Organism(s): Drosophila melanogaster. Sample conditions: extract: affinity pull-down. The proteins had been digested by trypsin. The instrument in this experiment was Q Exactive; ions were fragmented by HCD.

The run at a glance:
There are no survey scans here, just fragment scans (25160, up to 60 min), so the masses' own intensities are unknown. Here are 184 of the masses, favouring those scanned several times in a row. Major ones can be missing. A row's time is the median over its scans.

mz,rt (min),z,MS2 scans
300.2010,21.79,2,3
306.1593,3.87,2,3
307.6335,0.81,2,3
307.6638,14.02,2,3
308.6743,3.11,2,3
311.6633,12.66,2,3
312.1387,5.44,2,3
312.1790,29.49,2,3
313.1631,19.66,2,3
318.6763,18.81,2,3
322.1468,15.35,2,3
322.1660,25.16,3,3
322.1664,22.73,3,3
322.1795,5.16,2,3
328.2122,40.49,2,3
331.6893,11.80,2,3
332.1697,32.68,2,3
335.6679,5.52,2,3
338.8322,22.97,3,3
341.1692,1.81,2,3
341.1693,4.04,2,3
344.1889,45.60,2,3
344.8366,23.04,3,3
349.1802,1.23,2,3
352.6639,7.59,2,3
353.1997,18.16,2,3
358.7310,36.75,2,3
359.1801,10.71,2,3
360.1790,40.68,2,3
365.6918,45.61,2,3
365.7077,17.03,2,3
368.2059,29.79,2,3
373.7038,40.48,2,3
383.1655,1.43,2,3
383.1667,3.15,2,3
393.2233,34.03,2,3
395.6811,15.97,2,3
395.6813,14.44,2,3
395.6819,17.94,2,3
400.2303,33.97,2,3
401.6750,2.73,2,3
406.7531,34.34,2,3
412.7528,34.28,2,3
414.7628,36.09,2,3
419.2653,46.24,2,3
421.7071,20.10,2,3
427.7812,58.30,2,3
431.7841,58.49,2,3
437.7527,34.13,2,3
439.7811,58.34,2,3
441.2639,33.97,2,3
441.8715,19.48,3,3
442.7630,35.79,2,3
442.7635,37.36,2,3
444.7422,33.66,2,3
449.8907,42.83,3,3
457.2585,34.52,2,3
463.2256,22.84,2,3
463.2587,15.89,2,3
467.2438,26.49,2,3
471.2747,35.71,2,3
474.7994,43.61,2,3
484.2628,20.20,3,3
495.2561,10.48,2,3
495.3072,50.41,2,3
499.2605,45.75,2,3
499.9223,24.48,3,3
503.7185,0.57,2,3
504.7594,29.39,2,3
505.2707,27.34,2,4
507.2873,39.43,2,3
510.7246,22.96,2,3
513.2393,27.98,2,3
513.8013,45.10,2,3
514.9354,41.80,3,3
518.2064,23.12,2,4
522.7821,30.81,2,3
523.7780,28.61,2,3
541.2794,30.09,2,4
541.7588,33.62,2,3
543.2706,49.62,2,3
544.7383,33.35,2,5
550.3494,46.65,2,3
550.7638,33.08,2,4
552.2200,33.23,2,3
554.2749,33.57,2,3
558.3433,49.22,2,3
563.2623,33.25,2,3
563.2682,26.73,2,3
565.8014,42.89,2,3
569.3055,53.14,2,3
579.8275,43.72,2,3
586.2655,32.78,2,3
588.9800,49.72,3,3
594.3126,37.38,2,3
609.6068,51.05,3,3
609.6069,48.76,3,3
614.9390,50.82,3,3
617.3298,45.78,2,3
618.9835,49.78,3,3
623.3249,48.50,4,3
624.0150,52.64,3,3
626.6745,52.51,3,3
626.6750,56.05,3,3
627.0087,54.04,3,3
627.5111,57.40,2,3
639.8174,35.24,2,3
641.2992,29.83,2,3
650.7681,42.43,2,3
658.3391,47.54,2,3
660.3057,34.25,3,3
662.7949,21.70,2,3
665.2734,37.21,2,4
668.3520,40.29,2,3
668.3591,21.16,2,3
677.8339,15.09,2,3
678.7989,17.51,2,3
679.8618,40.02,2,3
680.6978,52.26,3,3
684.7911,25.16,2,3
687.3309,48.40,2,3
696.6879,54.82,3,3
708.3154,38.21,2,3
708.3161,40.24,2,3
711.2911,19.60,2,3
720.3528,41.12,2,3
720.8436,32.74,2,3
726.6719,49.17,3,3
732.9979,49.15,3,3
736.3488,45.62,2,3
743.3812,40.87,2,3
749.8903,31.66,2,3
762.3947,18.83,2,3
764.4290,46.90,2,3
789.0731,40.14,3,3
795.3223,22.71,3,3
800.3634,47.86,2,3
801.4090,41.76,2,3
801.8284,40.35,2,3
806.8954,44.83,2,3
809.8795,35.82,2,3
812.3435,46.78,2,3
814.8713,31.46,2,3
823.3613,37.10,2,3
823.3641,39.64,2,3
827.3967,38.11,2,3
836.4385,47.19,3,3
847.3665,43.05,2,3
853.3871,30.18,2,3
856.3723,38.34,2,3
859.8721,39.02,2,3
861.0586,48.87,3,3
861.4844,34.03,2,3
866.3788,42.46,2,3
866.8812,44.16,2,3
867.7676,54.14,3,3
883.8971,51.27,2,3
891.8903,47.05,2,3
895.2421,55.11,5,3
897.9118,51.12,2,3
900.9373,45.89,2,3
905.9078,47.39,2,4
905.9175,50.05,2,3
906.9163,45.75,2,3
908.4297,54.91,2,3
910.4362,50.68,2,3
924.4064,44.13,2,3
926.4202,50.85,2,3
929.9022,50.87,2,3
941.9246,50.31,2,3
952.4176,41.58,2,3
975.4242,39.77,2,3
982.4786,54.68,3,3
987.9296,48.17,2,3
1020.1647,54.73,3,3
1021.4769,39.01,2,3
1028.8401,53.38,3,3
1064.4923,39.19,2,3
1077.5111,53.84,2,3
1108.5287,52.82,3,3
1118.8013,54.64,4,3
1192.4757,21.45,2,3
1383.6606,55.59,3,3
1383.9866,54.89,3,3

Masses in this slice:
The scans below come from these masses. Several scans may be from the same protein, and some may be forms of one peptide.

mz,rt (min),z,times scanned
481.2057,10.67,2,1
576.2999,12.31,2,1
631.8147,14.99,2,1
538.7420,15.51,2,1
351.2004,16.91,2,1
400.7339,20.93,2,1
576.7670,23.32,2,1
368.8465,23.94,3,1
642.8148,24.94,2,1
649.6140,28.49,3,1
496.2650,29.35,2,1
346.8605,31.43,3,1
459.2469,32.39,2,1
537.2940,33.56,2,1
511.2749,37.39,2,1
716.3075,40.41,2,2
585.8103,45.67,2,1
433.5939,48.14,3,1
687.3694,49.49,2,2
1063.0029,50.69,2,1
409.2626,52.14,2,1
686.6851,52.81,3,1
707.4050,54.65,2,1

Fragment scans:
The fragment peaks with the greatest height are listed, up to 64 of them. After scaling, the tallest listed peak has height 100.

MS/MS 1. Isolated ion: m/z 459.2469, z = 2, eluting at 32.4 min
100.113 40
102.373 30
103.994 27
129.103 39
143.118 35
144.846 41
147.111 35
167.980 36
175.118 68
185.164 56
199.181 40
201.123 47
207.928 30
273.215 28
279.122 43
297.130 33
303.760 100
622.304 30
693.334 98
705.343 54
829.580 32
Top candidate: no reliable match

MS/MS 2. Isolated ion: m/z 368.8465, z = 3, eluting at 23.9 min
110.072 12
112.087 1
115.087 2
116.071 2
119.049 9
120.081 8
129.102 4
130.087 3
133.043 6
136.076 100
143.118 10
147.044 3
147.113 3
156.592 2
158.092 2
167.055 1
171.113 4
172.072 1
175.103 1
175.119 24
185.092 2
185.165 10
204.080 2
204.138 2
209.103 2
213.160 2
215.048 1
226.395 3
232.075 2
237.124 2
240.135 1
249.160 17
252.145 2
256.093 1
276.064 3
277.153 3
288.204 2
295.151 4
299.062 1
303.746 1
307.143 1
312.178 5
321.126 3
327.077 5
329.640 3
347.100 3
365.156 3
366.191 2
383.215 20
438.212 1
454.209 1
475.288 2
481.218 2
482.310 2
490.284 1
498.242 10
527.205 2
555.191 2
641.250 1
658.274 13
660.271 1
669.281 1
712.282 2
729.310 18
Top candidate: YLVAC(cam)DAHR (near certain)
Fragment matches:
m/z 110.072: Imm-H
m/z 112.087: Imm-R-NH3
m/z 133.043: Imm-C(cam)
m/z 136.076: Imm-Y
m/z 143.118: internal VA-CO
m/z 156.592: y2²⁺
m/z 158.092: y1-NH3
m/z 171.113: internal VA
m/z 175.119: y1
m/z 185.165: internal LV-CO
m/z 204.080: internal AC(cam)-CO
m/z 209.103: internal AH
m/z 213.160: internal LV
m/z 232.075: internal AC(cam)
m/z 249.160: a2
m/z 276.064: internal C(cam)D
m/z 277.153: b2
m/z 295.151: y2-NH3
m/z 312.178: y2
m/z 321.126: y5-NH3²⁺
m/z 329.640: y5²⁺
m/z 347.100: internal AC(cam)D
m/z 365.156: y6²⁺
m/z 366.191: y3-NH3
m/z 383.215: y3
m/z 481.218: y4-NH3
m/z 498.242: y4
m/z 641.250: y5-NH3
m/z 658.274: y5
m/z 712.282: y6-NH3
m/z 729.310: y6

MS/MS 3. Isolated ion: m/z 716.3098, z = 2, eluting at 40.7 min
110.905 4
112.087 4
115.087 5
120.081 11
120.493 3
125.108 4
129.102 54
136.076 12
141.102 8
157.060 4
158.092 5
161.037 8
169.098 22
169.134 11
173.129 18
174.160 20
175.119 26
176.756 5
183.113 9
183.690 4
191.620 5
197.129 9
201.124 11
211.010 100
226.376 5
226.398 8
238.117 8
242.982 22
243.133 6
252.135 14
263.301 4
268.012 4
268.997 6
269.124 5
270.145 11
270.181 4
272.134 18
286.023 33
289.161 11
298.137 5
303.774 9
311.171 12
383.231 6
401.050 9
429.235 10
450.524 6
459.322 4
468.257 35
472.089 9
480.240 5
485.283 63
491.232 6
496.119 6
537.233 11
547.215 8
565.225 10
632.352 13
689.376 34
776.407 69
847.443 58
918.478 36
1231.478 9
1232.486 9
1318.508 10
Top candidate: unidentified

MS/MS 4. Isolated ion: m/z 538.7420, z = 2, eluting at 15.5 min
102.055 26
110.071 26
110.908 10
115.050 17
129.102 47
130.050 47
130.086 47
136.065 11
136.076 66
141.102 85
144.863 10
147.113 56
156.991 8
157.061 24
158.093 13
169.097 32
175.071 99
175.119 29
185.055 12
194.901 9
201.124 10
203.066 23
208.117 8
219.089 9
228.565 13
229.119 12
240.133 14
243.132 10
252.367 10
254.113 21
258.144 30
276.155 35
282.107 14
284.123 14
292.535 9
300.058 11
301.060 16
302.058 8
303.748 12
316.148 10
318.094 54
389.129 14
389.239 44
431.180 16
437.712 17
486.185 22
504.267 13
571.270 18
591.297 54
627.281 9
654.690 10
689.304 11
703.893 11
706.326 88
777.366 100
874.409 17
Top candidate: DSPAN(deam)SDLEK (near certain)
Fragment matches:
m/z 102.055: Imm-E
m/z 129.102: y1-H2O
m/z 130.086: y1-NH3
m/z 141.102: internal PA-CO
m/z 147.113: y1
m/z 169.097: internal PA
m/z 175.071: a2
m/z 185.055: b2-H2O
m/z 201.124: internal DL-CO
m/z 203.066: b2
m/z 229.119: internal DL
m/z 243.132: internal LE
m/z 258.144: y2-H2O
m/z 276.155: y2
m/z 282.107: b3-H2O
m/z 284.123: internal PAN(deam)
m/z 316.148: internal SDL
m/z 318.094: internal N(deam)SD
m/z 389.129: internal AN(deam)SD
m/z 389.239: y3
m/z 431.180: internal N(deam)SDL
m/z 437.712: y8²⁺
m/z 486.185: b5
m/z 504.267: y4
m/z 591.297: y5
m/z 689.304: y6-NH3
m/z 706.326: y6
m/z 777.366: y7
m/z 874.409: y8

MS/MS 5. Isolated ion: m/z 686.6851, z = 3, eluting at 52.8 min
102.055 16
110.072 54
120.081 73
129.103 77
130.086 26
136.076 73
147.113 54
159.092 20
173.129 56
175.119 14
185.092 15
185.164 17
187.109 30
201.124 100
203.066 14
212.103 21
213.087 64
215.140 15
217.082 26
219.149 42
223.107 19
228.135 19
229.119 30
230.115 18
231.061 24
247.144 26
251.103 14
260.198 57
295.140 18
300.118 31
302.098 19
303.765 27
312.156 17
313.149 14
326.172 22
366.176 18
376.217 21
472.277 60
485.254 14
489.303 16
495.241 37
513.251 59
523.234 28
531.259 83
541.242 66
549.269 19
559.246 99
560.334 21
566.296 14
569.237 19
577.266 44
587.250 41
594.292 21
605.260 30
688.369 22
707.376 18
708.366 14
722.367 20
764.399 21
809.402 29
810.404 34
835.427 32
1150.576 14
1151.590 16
Top candidate: VELDHLGAVTDVSYSPDLK (near certain)
Fragment matches:
m/z 102.055: Imm-E
m/z 110.072: Imm-H
m/z 129.103: y1-H2O
m/z 130.086: y1-NH3
m/z 136.076: Imm-Y
m/z 147.113: y1
m/z 201.124: a2
m/z 228.135: internal GAV
m/z 229.119: b2
m/z 260.198: y2
m/z 300.118: internal SPD
m/z 326.172: internal PDL
m/z 366.176: internal LDH
m/z 472.277: y4
m/z 566.296: a5
m/z 594.292: b5
m/z 707.376: b6
m/z 722.367: y6
m/z 764.399: b7
m/z 809.402: y7
m/z 835.427: b8
m/z 1150.576: b11

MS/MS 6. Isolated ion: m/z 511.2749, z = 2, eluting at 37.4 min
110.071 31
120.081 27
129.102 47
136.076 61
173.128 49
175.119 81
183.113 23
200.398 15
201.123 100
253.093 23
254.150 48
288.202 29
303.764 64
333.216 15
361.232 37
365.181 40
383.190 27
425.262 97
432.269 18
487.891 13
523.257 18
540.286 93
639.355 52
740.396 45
Top candidate: (pyro)-QGITVDHLR (near certain)
Fragment matches:
m/z 110.071: Imm-H
m/z 173.128: internal TV-CO
m/z 175.119: y1
m/z 183.113: internal TV-H2O
m/z 201.123: internal TV
m/z 253.093: internal DH
m/z 254.150: a3
m/z 288.202: y2
m/z 365.181: b4-H2O
m/z 383.190: b4
m/z 425.262: y3
m/z 523.257: y4-NH3
m/z 540.286: y4
m/z 639.355: y5
m/z 740.396: y6

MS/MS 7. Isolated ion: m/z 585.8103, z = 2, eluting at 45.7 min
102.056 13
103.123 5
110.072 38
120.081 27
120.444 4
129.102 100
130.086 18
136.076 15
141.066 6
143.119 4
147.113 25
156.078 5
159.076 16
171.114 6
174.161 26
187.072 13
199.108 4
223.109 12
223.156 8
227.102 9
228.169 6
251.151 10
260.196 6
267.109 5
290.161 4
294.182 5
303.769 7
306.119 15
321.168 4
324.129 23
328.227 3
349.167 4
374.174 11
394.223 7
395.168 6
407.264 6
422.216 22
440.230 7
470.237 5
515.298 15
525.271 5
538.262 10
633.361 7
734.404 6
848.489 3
Top candidate: GEHLTPEFLK (near certain)
Fragment matches:
m/z 102.056: Imm-E
m/z 110.072: Imm-H
m/z 120.081: Imm-F
m/z 129.102: y1-H2O
m/z 130.086: y1-NH3
m/z 147.113: y1
m/z 159.076: a2
m/z 187.072: b2
m/z 260.196: y2
m/z 306.119: b3-H2O
m/z 324.129: b3
m/z 374.174: internal PEF
m/z 407.264: y3
m/z 538.262: b5
m/z 633.361: y5
m/z 734.404: y6

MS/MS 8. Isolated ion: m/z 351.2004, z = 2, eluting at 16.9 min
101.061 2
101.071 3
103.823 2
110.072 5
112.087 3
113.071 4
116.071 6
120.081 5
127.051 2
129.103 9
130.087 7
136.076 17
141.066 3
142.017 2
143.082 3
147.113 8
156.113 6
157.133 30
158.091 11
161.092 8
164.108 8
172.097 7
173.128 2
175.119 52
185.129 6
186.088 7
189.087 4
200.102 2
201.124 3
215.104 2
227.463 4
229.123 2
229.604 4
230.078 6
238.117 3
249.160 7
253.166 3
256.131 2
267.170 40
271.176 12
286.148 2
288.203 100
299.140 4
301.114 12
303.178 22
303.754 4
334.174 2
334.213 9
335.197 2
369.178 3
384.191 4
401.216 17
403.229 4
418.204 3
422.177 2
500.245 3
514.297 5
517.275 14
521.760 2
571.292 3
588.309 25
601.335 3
Top candidate: AAGVDLR (very likely)
Fragment matches:
m/z 112.087: Imm-R-NH3
m/z 143.082: b2
m/z 158.091: y1-NH3
m/z 175.119: y1
m/z 200.102: b3
m/z 271.176: y2-NH3
m/z 288.203: y2
m/z 403.229: y3

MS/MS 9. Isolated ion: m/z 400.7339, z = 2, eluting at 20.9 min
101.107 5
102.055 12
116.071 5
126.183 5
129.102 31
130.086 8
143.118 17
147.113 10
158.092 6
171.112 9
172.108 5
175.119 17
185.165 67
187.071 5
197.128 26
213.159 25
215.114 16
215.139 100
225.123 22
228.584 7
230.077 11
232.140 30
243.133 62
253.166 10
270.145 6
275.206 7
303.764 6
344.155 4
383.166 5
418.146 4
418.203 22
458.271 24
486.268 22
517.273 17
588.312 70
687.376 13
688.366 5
Top candidate: IVAVGEGR (near certain)
Fragment matches:
m/z 102.055: Imm-E
m/z 143.118: internal VA-CO
m/z 158.092: y1-NH3
m/z 171.112: internal VA
m/z 175.119: y1
m/z 185.165: a2
m/z 187.071: internal GE
m/z 213.159: b2
m/z 215.114: y2-NH3
m/z 232.140: y2
m/z 344.155: y3-NH3
m/z 418.203: y4
m/z 517.273: y5
m/z 588.312: y6
m/z 687.376: y7

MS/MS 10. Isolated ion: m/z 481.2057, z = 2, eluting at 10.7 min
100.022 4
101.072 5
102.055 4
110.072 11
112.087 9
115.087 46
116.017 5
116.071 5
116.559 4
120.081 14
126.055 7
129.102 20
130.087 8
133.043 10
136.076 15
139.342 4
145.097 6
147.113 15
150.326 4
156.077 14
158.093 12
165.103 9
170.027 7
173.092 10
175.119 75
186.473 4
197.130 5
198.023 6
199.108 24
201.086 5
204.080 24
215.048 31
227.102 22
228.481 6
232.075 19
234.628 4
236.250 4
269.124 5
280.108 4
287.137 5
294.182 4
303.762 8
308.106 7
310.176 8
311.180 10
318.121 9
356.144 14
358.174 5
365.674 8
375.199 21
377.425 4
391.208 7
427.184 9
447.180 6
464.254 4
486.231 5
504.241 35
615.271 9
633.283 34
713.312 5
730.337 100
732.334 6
Top candidate: AC(cam)PEEAER (near certain)
Fragment matches:
m/z 102.055: Imm-E
m/z 112.087: Imm-R-NH3
m/z 133.043: Imm-C(cam)
m/z 158.093: y1-NH3
m/z 173.092: internal EA-CO
m/z 175.119: y1
m/z 199.108: internal PE-CO
m/z 201.086: internal EA
m/z 204.080: a2
m/z 227.102: internal PE
m/z 232.075: b2
m/z 287.137: y2-NH3
m/z 356.144: internal PEE
m/z 358.174: y3-NH3
m/z 365.674: y6²⁺
m/z 375.199: y3
m/z 427.184: internal PEEA
m/z 486.231: y4-H2O
m/z 504.241: y4
m/z 615.271: y5-H2O
m/z 633.283: y5
m/z 713.312: y6-NH3
m/z 730.337: y6

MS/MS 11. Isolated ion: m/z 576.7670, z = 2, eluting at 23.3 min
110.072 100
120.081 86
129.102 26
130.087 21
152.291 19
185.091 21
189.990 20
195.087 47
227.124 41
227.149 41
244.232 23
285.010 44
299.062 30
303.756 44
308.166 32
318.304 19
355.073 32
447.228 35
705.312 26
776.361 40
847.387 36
Top candidate: SAFAAEEGGASR (very likely)
Fragment matches:
m/z 120.081: Imm-F
m/z 447.228: y5
m/z 705.312: y7
m/z 776.361: y8
m/z 847.387: y9

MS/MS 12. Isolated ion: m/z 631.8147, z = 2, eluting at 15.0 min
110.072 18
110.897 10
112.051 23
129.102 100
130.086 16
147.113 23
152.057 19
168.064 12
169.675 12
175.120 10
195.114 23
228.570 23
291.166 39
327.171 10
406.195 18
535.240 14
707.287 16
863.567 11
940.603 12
Top candidate: KLQSVGDEDGSK (very likely)
Fragment matches:
m/z 129.102: y1-H2O
m/z 130.086: y1-NH3
m/z 147.113: y1
m/z 291.166: y3
m/z 406.195: y4
m/z 535.240: y5
m/z 707.287: y7

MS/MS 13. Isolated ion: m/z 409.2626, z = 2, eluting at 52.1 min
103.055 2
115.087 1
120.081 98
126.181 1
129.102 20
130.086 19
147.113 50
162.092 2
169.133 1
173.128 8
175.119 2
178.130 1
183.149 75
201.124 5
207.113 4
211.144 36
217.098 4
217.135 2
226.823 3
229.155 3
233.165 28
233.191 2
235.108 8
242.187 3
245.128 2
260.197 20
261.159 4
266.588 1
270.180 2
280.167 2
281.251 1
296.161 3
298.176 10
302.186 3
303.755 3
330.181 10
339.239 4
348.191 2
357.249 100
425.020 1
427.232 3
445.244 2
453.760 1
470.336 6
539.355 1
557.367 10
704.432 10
Top candidate: IFSLPIK (near certain)
Fragment matches:
m/z 120.081: Imm-F
m/z 129.102: y1-H2O
m/z 130.086: y1-NH3
m/z 147.113: y1
m/z 173.128: internal SL-CO
m/z 183.149: internal LP-CO
m/z 201.124: internal SL
m/z 207.113: internal FS-CO
m/z 211.144: internal LP
m/z 217.098: internal FS-H2O
m/z 233.165: a2
m/z 235.108: internal FS
m/z 242.187: y2-H2O
m/z 260.197: y2
m/z 261.159: b2
m/z 270.180: y5-H2O²⁺
m/z 280.167: internal SLP-H2O
m/z 298.176: internal SLP
m/z 330.181: b3-H2O
m/z 339.239: y3-H2O
m/z 348.191: b3
m/z 357.249: y3
m/z 445.244: internal FSLP
m/z 470.336: y4
m/z 539.355: y5-H2O
m/z 557.367: y5
m/z 704.432: y6

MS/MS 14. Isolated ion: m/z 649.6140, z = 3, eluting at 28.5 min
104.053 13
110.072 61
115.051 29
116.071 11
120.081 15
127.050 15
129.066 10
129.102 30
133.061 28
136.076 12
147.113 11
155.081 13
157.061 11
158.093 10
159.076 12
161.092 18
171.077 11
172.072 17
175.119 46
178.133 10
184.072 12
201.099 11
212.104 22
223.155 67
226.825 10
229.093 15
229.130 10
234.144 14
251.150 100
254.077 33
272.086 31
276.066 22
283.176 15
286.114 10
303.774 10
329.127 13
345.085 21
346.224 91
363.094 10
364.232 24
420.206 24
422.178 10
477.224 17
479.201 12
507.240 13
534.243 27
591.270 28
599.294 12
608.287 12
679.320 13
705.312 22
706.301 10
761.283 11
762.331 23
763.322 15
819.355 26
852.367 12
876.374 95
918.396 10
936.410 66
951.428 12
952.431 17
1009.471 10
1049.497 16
Top candidate: DC(cam)SLGGGGGPGGVGGGGGGGGGGMR (near certain)
Fragment matches:
m/z 104.053: Imm-M
m/z 158.093: y1-NH3
m/z 172.072: internal GGG
m/z 175.119: y1
m/z 212.104: internal GGP
m/z 229.093: internal GGGG
m/z 276.066: b2
m/z 345.085: b3-H2O
m/z 363.094: b3
m/z 420.206: y4
m/z 477.224: y5
m/z 534.243: y6
m/z 591.270: y7
m/z 705.312: y9
m/z 761.283: b9
m/z 762.331: y10
m/z 819.355: y11
m/z 876.374: y12
Likely interfering peptide: HLIPC(cam)ATSGESK (2+, m/z 650.32): y1 147.113, y2 234.144, b2 251.150, b3 364.232, y5 507.240, y6 608.287, y9 936.410, y10 1049.497

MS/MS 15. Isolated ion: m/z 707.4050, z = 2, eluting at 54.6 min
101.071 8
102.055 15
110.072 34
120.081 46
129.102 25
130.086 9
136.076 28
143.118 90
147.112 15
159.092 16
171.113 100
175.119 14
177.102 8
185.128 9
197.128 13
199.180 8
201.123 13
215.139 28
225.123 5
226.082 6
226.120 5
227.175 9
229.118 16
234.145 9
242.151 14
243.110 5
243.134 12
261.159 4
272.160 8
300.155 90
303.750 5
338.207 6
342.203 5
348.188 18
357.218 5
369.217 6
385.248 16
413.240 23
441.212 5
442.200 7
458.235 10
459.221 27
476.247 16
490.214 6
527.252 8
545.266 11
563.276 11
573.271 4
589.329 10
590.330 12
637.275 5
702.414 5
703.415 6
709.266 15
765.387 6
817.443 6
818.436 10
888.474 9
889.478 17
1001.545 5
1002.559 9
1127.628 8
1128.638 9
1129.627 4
Top candidate: AVEILADIIQNSK (very likely)
Fragment matches:
m/z 101.071: Imm-Q
m/z 102.055: Imm-E
m/z 129.102: y1-H2O
m/z 130.086: y1-NH3
m/z 143.118: a2
m/z 147.112: y1
m/z 171.113: b2
m/z 185.128: internal LA
m/z 199.180: internal IL-CO
m/z 201.123: internal VE-CO
m/z 215.139: internal EI-CO
m/z 225.123: internal EI-H2O
m/z 227.175: internal IL
m/z 229.118: internal VE
m/z 234.145: y2
m/z 242.151: internal IQ
m/z 243.110: internal QN
m/z 243.134: internal EI
m/z 272.160: a3
m/z 300.155: b3
m/z 342.203: internal VEI
m/z 348.188: y3
m/z 413.240: b4
m/z 458.235: y4-H2O
m/z 459.221: y4-NH3
m/z 476.247: y4
m/z 589.329: y5
m/z 702.414: y6
m/z 817.443: y7
m/z 888.474: y8

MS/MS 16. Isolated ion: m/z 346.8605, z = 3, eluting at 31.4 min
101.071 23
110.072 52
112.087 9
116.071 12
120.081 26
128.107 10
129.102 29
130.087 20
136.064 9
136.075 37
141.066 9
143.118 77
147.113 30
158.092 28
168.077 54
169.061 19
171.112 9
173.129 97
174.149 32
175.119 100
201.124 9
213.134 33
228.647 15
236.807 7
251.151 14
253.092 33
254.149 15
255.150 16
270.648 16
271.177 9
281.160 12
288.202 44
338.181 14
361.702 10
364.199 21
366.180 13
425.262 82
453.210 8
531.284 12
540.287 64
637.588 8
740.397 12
Against scan 6, the neutral mass is about 17.02 Da heavier. The peaks in common include that scan's y1, y2, y3, y4 and y6.
Top candidate: QGITVDHLR (near certain)
Fragment matches:
m/z 101.071: a1
m/z 110.072: Imm-H
m/z 112.087: Imm-R-NH3
m/z 143.118: internal GI-CO
m/z 158.092: a2
m/z 168.077: b2-H2O
m/z 169.061: b2-NH3
m/z 171.112: internal GI
m/z 173.129: internal TV-CO
m/z 175.119: y1
m/z 201.124: internal TV
m/z 213.134: y3²⁺
m/z 251.151: internal HL
m/z 253.092: internal DH
m/z 270.648: y4²⁺
m/z 271.177: a3
m/z 281.160: b3-H2O
m/z 288.202: y2
m/z 361.702: y6-H2O²⁺
m/z 366.180: internal DHL
m/z 425.262: y3
m/z 453.210: internal TVDH
m/z 540.287: y4
m/z 740.397: y6

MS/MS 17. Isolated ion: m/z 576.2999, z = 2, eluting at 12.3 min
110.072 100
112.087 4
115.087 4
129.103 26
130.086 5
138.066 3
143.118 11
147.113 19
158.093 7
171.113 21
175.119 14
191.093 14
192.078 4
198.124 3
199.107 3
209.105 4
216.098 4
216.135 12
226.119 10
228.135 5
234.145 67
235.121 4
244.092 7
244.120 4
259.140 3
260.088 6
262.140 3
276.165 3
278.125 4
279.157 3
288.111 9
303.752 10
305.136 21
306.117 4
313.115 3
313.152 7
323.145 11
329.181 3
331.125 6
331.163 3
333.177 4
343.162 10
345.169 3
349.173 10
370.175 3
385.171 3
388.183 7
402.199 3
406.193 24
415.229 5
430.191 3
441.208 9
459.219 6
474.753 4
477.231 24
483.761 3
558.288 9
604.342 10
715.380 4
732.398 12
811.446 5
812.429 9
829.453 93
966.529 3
Top candidate: NAHPQSQITR (near certain)
Fragment matches:
m/z 110.072: Imm-H
m/z 112.087: Imm-R-NH3
m/z 158.093: a2
m/z 175.119: y1
m/z 198.124: internal PQ-CO
m/z 209.105: internal AH
m/z 216.098: internal QS
m/z 226.119: internal PQ
m/z 235.121: internal HP
m/z 259.140: y2-NH3
m/z 276.165: y2
m/z 305.136: b3-H2O
m/z 306.117: b3-NH3
m/z 313.152: internal PQS
m/z 323.145: b3
m/z 329.181: internal SQI
m/z 415.229: y7²⁺
m/z 441.208: internal PQSQ
m/z 474.753: y8-H2O²⁺
m/z 483.761: y8²⁺
m/z 604.342: y5
m/z 715.380: y6-NH3
m/z 732.398: y6
m/z 811.446: y7-H2O
m/z 812.429: y7-NH3
m/z 829.453: y7
m/z 966.529: y8

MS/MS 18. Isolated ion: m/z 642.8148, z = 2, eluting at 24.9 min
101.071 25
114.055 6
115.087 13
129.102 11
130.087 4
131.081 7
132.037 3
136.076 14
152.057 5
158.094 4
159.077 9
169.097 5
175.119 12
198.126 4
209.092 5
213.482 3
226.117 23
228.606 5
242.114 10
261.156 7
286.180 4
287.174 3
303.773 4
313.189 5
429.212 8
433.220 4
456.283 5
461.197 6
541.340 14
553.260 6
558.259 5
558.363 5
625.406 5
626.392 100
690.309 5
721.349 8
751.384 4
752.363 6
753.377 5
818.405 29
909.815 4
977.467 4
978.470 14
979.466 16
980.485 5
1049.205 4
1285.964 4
Top candidate: (ac)-AQPQPPAYENK (near certain)
Fragment matches:
m/z 101.071: Imm-Q
m/z 114.055: b1
m/z 129.102: y1-H2O
m/z 130.087: y1-NH3
m/z 136.076: Imm-Y
m/z 242.114: b2
m/z 261.156: y2
m/z 553.260: y4
m/z 721.349: y6
m/z 818.405: y7

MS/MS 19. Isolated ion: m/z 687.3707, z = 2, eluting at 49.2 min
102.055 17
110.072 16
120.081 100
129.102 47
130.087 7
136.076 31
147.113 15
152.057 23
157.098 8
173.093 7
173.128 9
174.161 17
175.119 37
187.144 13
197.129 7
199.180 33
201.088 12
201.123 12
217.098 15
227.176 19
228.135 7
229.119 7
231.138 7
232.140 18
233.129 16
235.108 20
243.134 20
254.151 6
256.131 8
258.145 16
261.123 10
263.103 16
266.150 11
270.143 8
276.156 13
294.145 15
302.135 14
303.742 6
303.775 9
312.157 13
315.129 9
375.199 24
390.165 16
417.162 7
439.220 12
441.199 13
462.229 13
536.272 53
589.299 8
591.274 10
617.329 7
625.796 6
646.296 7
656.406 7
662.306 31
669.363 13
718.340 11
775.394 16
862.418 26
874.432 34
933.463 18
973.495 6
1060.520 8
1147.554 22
Top candidate: ILSSVGVEVDAER (near certain)
Fragment matches:
m/z 102.055: Imm-E
m/z 175.119: y1
m/z 199.180: a2
m/z 227.176: b2
m/z 375.199: y3
m/z 589.299: y5
m/z 656.406: b7
m/z 718.340: y6
m/z 874.432: y8
m/z 973.495: y9
m/z 1060.520: y10
m/z 1147.554: y11

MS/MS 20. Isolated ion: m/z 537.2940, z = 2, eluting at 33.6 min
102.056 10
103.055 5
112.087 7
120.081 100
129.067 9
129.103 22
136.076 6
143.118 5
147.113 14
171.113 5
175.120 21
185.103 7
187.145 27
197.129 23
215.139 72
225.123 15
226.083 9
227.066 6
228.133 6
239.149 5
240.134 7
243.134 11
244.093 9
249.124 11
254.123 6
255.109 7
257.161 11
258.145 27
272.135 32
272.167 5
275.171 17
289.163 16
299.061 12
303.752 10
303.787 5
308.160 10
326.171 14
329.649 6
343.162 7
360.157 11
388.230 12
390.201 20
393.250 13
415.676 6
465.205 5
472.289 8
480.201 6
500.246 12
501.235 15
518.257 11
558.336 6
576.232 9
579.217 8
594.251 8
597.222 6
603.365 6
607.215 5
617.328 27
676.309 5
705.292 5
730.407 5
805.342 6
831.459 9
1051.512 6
Top candidate: ELTLVQDQK (near certain)
Fragment matches:
m/z 102.056: a1
m/z 129.103: y1-H2O
m/z 147.113: y1
m/z 215.139: a2
m/z 225.123: b2-H2O
m/z 243.134: b2
m/z 257.161: y2-H2O
m/z 258.145: y2-NH3
m/z 275.171: y2
m/z 326.171: b3-H2O
m/z 343.162: internal VQD
m/z 390.201: y3
m/z 500.246: y4-H2O
m/z 501.235: y4-NH3
m/z 518.257: y4
m/z 617.328: y5
m/z 730.407: y6
m/z 831.459: y7

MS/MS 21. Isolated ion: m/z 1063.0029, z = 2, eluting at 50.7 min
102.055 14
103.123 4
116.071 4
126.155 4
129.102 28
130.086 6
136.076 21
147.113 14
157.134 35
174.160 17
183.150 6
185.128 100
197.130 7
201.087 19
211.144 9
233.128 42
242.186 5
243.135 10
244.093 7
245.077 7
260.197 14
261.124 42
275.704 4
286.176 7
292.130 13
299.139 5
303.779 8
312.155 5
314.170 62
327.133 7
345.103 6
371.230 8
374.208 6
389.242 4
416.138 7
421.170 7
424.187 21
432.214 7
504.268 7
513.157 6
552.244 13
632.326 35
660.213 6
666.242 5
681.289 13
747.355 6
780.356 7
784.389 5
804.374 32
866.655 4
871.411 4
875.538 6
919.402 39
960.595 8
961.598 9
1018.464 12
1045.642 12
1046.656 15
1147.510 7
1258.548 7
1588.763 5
Top candidate: LAELPYYQEVN(deam)GDGADELK (near certain)
Fragment matches:
m/z 102.055: Imm-E
m/z 129.102: y1-H2O
m/z 130.086: y1-NH3
m/z 136.076: Imm-Y
m/z 147.113: y1
m/z 157.134: a2
m/z 183.150: internal LP-CO
m/z 185.128: b2
m/z 201.087: internal AE
m/z 211.144: internal LP
m/z 233.128: internal PY-CO
m/z 242.186: y2-H2O
m/z 243.135: internal EL
m/z 244.093: internal DGA
m/z 245.077: internal DE
m/z 260.197: y2
m/z 261.124: internal PY
m/z 286.176: a3
m/z 292.130: internal YQ
m/z 299.139: internal YY-CO
m/z 314.170: b3
m/z 327.133: internal YY
m/z 345.103: internal N(deam)GDG
m/z 371.230: y3-H2O
m/z 374.208: internal LPY
m/z 389.242: y3
m/z 421.170: internal YQE
m/z 424.187: internal PYY
m/z 504.268: y4
m/z 552.244: internal PYYQ
m/z 632.326: y6
m/z 681.289: internal PYYQE
m/z 747.355: y7
m/z 780.356: internal PYYQEV
m/z 804.374: y8
m/z 919.402: y9
m/z 1018.464: y10
m/z 1147.510: y11
m/z 1258.548: y12-NH3

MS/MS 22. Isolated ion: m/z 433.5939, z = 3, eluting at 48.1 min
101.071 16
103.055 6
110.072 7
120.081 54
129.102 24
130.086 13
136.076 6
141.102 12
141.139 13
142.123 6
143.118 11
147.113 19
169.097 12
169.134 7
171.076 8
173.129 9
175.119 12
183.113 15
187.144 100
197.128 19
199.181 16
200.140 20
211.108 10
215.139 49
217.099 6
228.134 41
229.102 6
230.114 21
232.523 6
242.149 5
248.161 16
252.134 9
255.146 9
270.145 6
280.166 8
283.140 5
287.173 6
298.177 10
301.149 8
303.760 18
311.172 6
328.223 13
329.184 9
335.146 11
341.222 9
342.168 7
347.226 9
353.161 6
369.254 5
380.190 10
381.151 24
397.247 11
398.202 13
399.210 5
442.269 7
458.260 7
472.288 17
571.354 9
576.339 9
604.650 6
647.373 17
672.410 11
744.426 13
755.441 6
Top candidate: TLLNIPATQVTK (near certain)
Fragment matches:
m/z 101.071: Imm-Q
m/z 129.102: y1-H2O
m/z 130.086: y1-NH3
m/z 147.113: y1
m/z 187.144: a2
m/z 197.128: b2-H2O
m/z 215.139: b2
m/z 248.161: y2
m/z 252.134: internal PAT-H2O
m/z 270.145: internal PAT
m/z 283.140: internal ATQ-H2O
m/z 301.149: internal ATQ
m/z 311.172: internal TQV-H2O
m/z 328.223: b3
m/z 329.184: internal TQV
m/z 347.226: y3
m/z 398.202: internal PATQ
m/z 442.269: b4
m/z 458.260: y4-NH3
m/z 576.339: y5
m/z 647.373: y6
m/z 744.426: y7

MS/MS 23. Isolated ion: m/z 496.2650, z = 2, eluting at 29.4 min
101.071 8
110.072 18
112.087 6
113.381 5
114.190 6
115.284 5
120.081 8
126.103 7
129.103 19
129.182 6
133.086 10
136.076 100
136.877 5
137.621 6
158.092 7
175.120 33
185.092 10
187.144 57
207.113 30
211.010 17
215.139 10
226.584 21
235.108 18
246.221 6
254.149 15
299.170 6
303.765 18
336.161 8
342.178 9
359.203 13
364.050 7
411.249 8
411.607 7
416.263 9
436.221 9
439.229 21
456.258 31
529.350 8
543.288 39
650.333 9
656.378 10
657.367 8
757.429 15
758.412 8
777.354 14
Top candidate: YATLSPPSR (near certain)
Fragment matches:
m/z 112.087: Imm-R-NH3
m/z 136.076: Imm-Y
m/z 158.092: y1-NH3
m/z 175.120: y1
m/z 185.092: internal SP
m/z 187.144: internal TL-CO
m/z 207.113: a2
m/z 215.139: internal TL
m/z 235.108: b2
m/z 336.161: b3
m/z 342.178: y3-NH3
m/z 359.203: y3
m/z 439.229: y4-NH3
m/z 456.258: y4
m/z 543.288: y5
m/z 656.378: y6
m/z 757.429: y7

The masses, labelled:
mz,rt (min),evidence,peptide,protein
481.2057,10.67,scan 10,AC(cam)PEEAER,CNBP
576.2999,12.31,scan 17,NAHPQSQITR,flr
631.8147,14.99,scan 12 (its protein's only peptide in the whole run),KLQSVGDEDGSK,Signal recognition particle receptor subunit beta (Q6IDG2) (rests on one peptide)
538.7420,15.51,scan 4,DSPAN(deam)SDLEK,RpLP2
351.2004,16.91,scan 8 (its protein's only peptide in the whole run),AAGVDLR,dUTPase (rests on one peptide)
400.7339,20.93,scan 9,IVAVGEGR,flr
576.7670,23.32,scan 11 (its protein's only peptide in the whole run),SAFAAEEGGASR,CG6136 (rests on one peptide)
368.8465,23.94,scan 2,YLVAC(cam)DAHR,flr
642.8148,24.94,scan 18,(ac)-AQPQPPAYENK,flr
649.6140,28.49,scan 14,DC(cam)SLGGGGGPGGVGGGGGGGGGGMR,CNBP
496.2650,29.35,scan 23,YATLSPPSR,MIP15314p (D2NUG2)
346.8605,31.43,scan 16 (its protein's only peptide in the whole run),QGITVDHLR,KFase (rests on one peptide)
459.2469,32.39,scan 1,unassigned,-
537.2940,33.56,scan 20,ELTLVQDQK,flr
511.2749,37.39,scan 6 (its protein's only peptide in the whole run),(pyro)-QGITVDHLR,KFase (rests on one peptide)
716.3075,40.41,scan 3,unassigned,-
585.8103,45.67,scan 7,GEHLTPEFLK,MIP15314p (D2NUG2)
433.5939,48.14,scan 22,TLLNIPATQVTK,UQCR-C1
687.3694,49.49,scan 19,ILSSVGVEVDAER,RpLP2
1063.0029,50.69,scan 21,LAELPYYQEVN(deam)GDGADELK,MIP15314p (D2NUG2)
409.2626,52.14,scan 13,IFSLPIK,flr
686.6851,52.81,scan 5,VELDHLGAVTDVSYSPDLK,flr
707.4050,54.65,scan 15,AVEILADIIQNSK,UQCR-C1

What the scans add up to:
- Scans 2, 5, 9, 13, 17, 18 and 20: 7 peptides of Actin-interacting protein 1 (flr, Q9VU68). These scans cover residues 2-12, 123-130, 430-438, 440-446, 484-511 and 573-582 of its 608 residues.
- Scans 4 and 19: 2 peptides of Large ribosomal subunit protein P2 (RpLP2, P05389). These scans cover residues 16-38 of its 113 residues.
- Scans 7, 21 and 23: 3 peptides of MIP15314p (CG16936-RA, D2NUG2). These scans cover residues 25-33, 56-65 and 209-227 of its 240 residues.
- Scans 10 and 14: 2 peptides of CCHC-type zinc finger nucleic acid binding protein (CNBP, Q8T8R1). These scans cover residues 19-43 and 69-76 of its 165 residues.
- Scans 15 and 22: 2 peptides of Mitochondrial-processing peptidase subunit beta (UQCR-C1, Q9VFF0). These scans cover residues 34-45 and 136-148 of its 470 residues.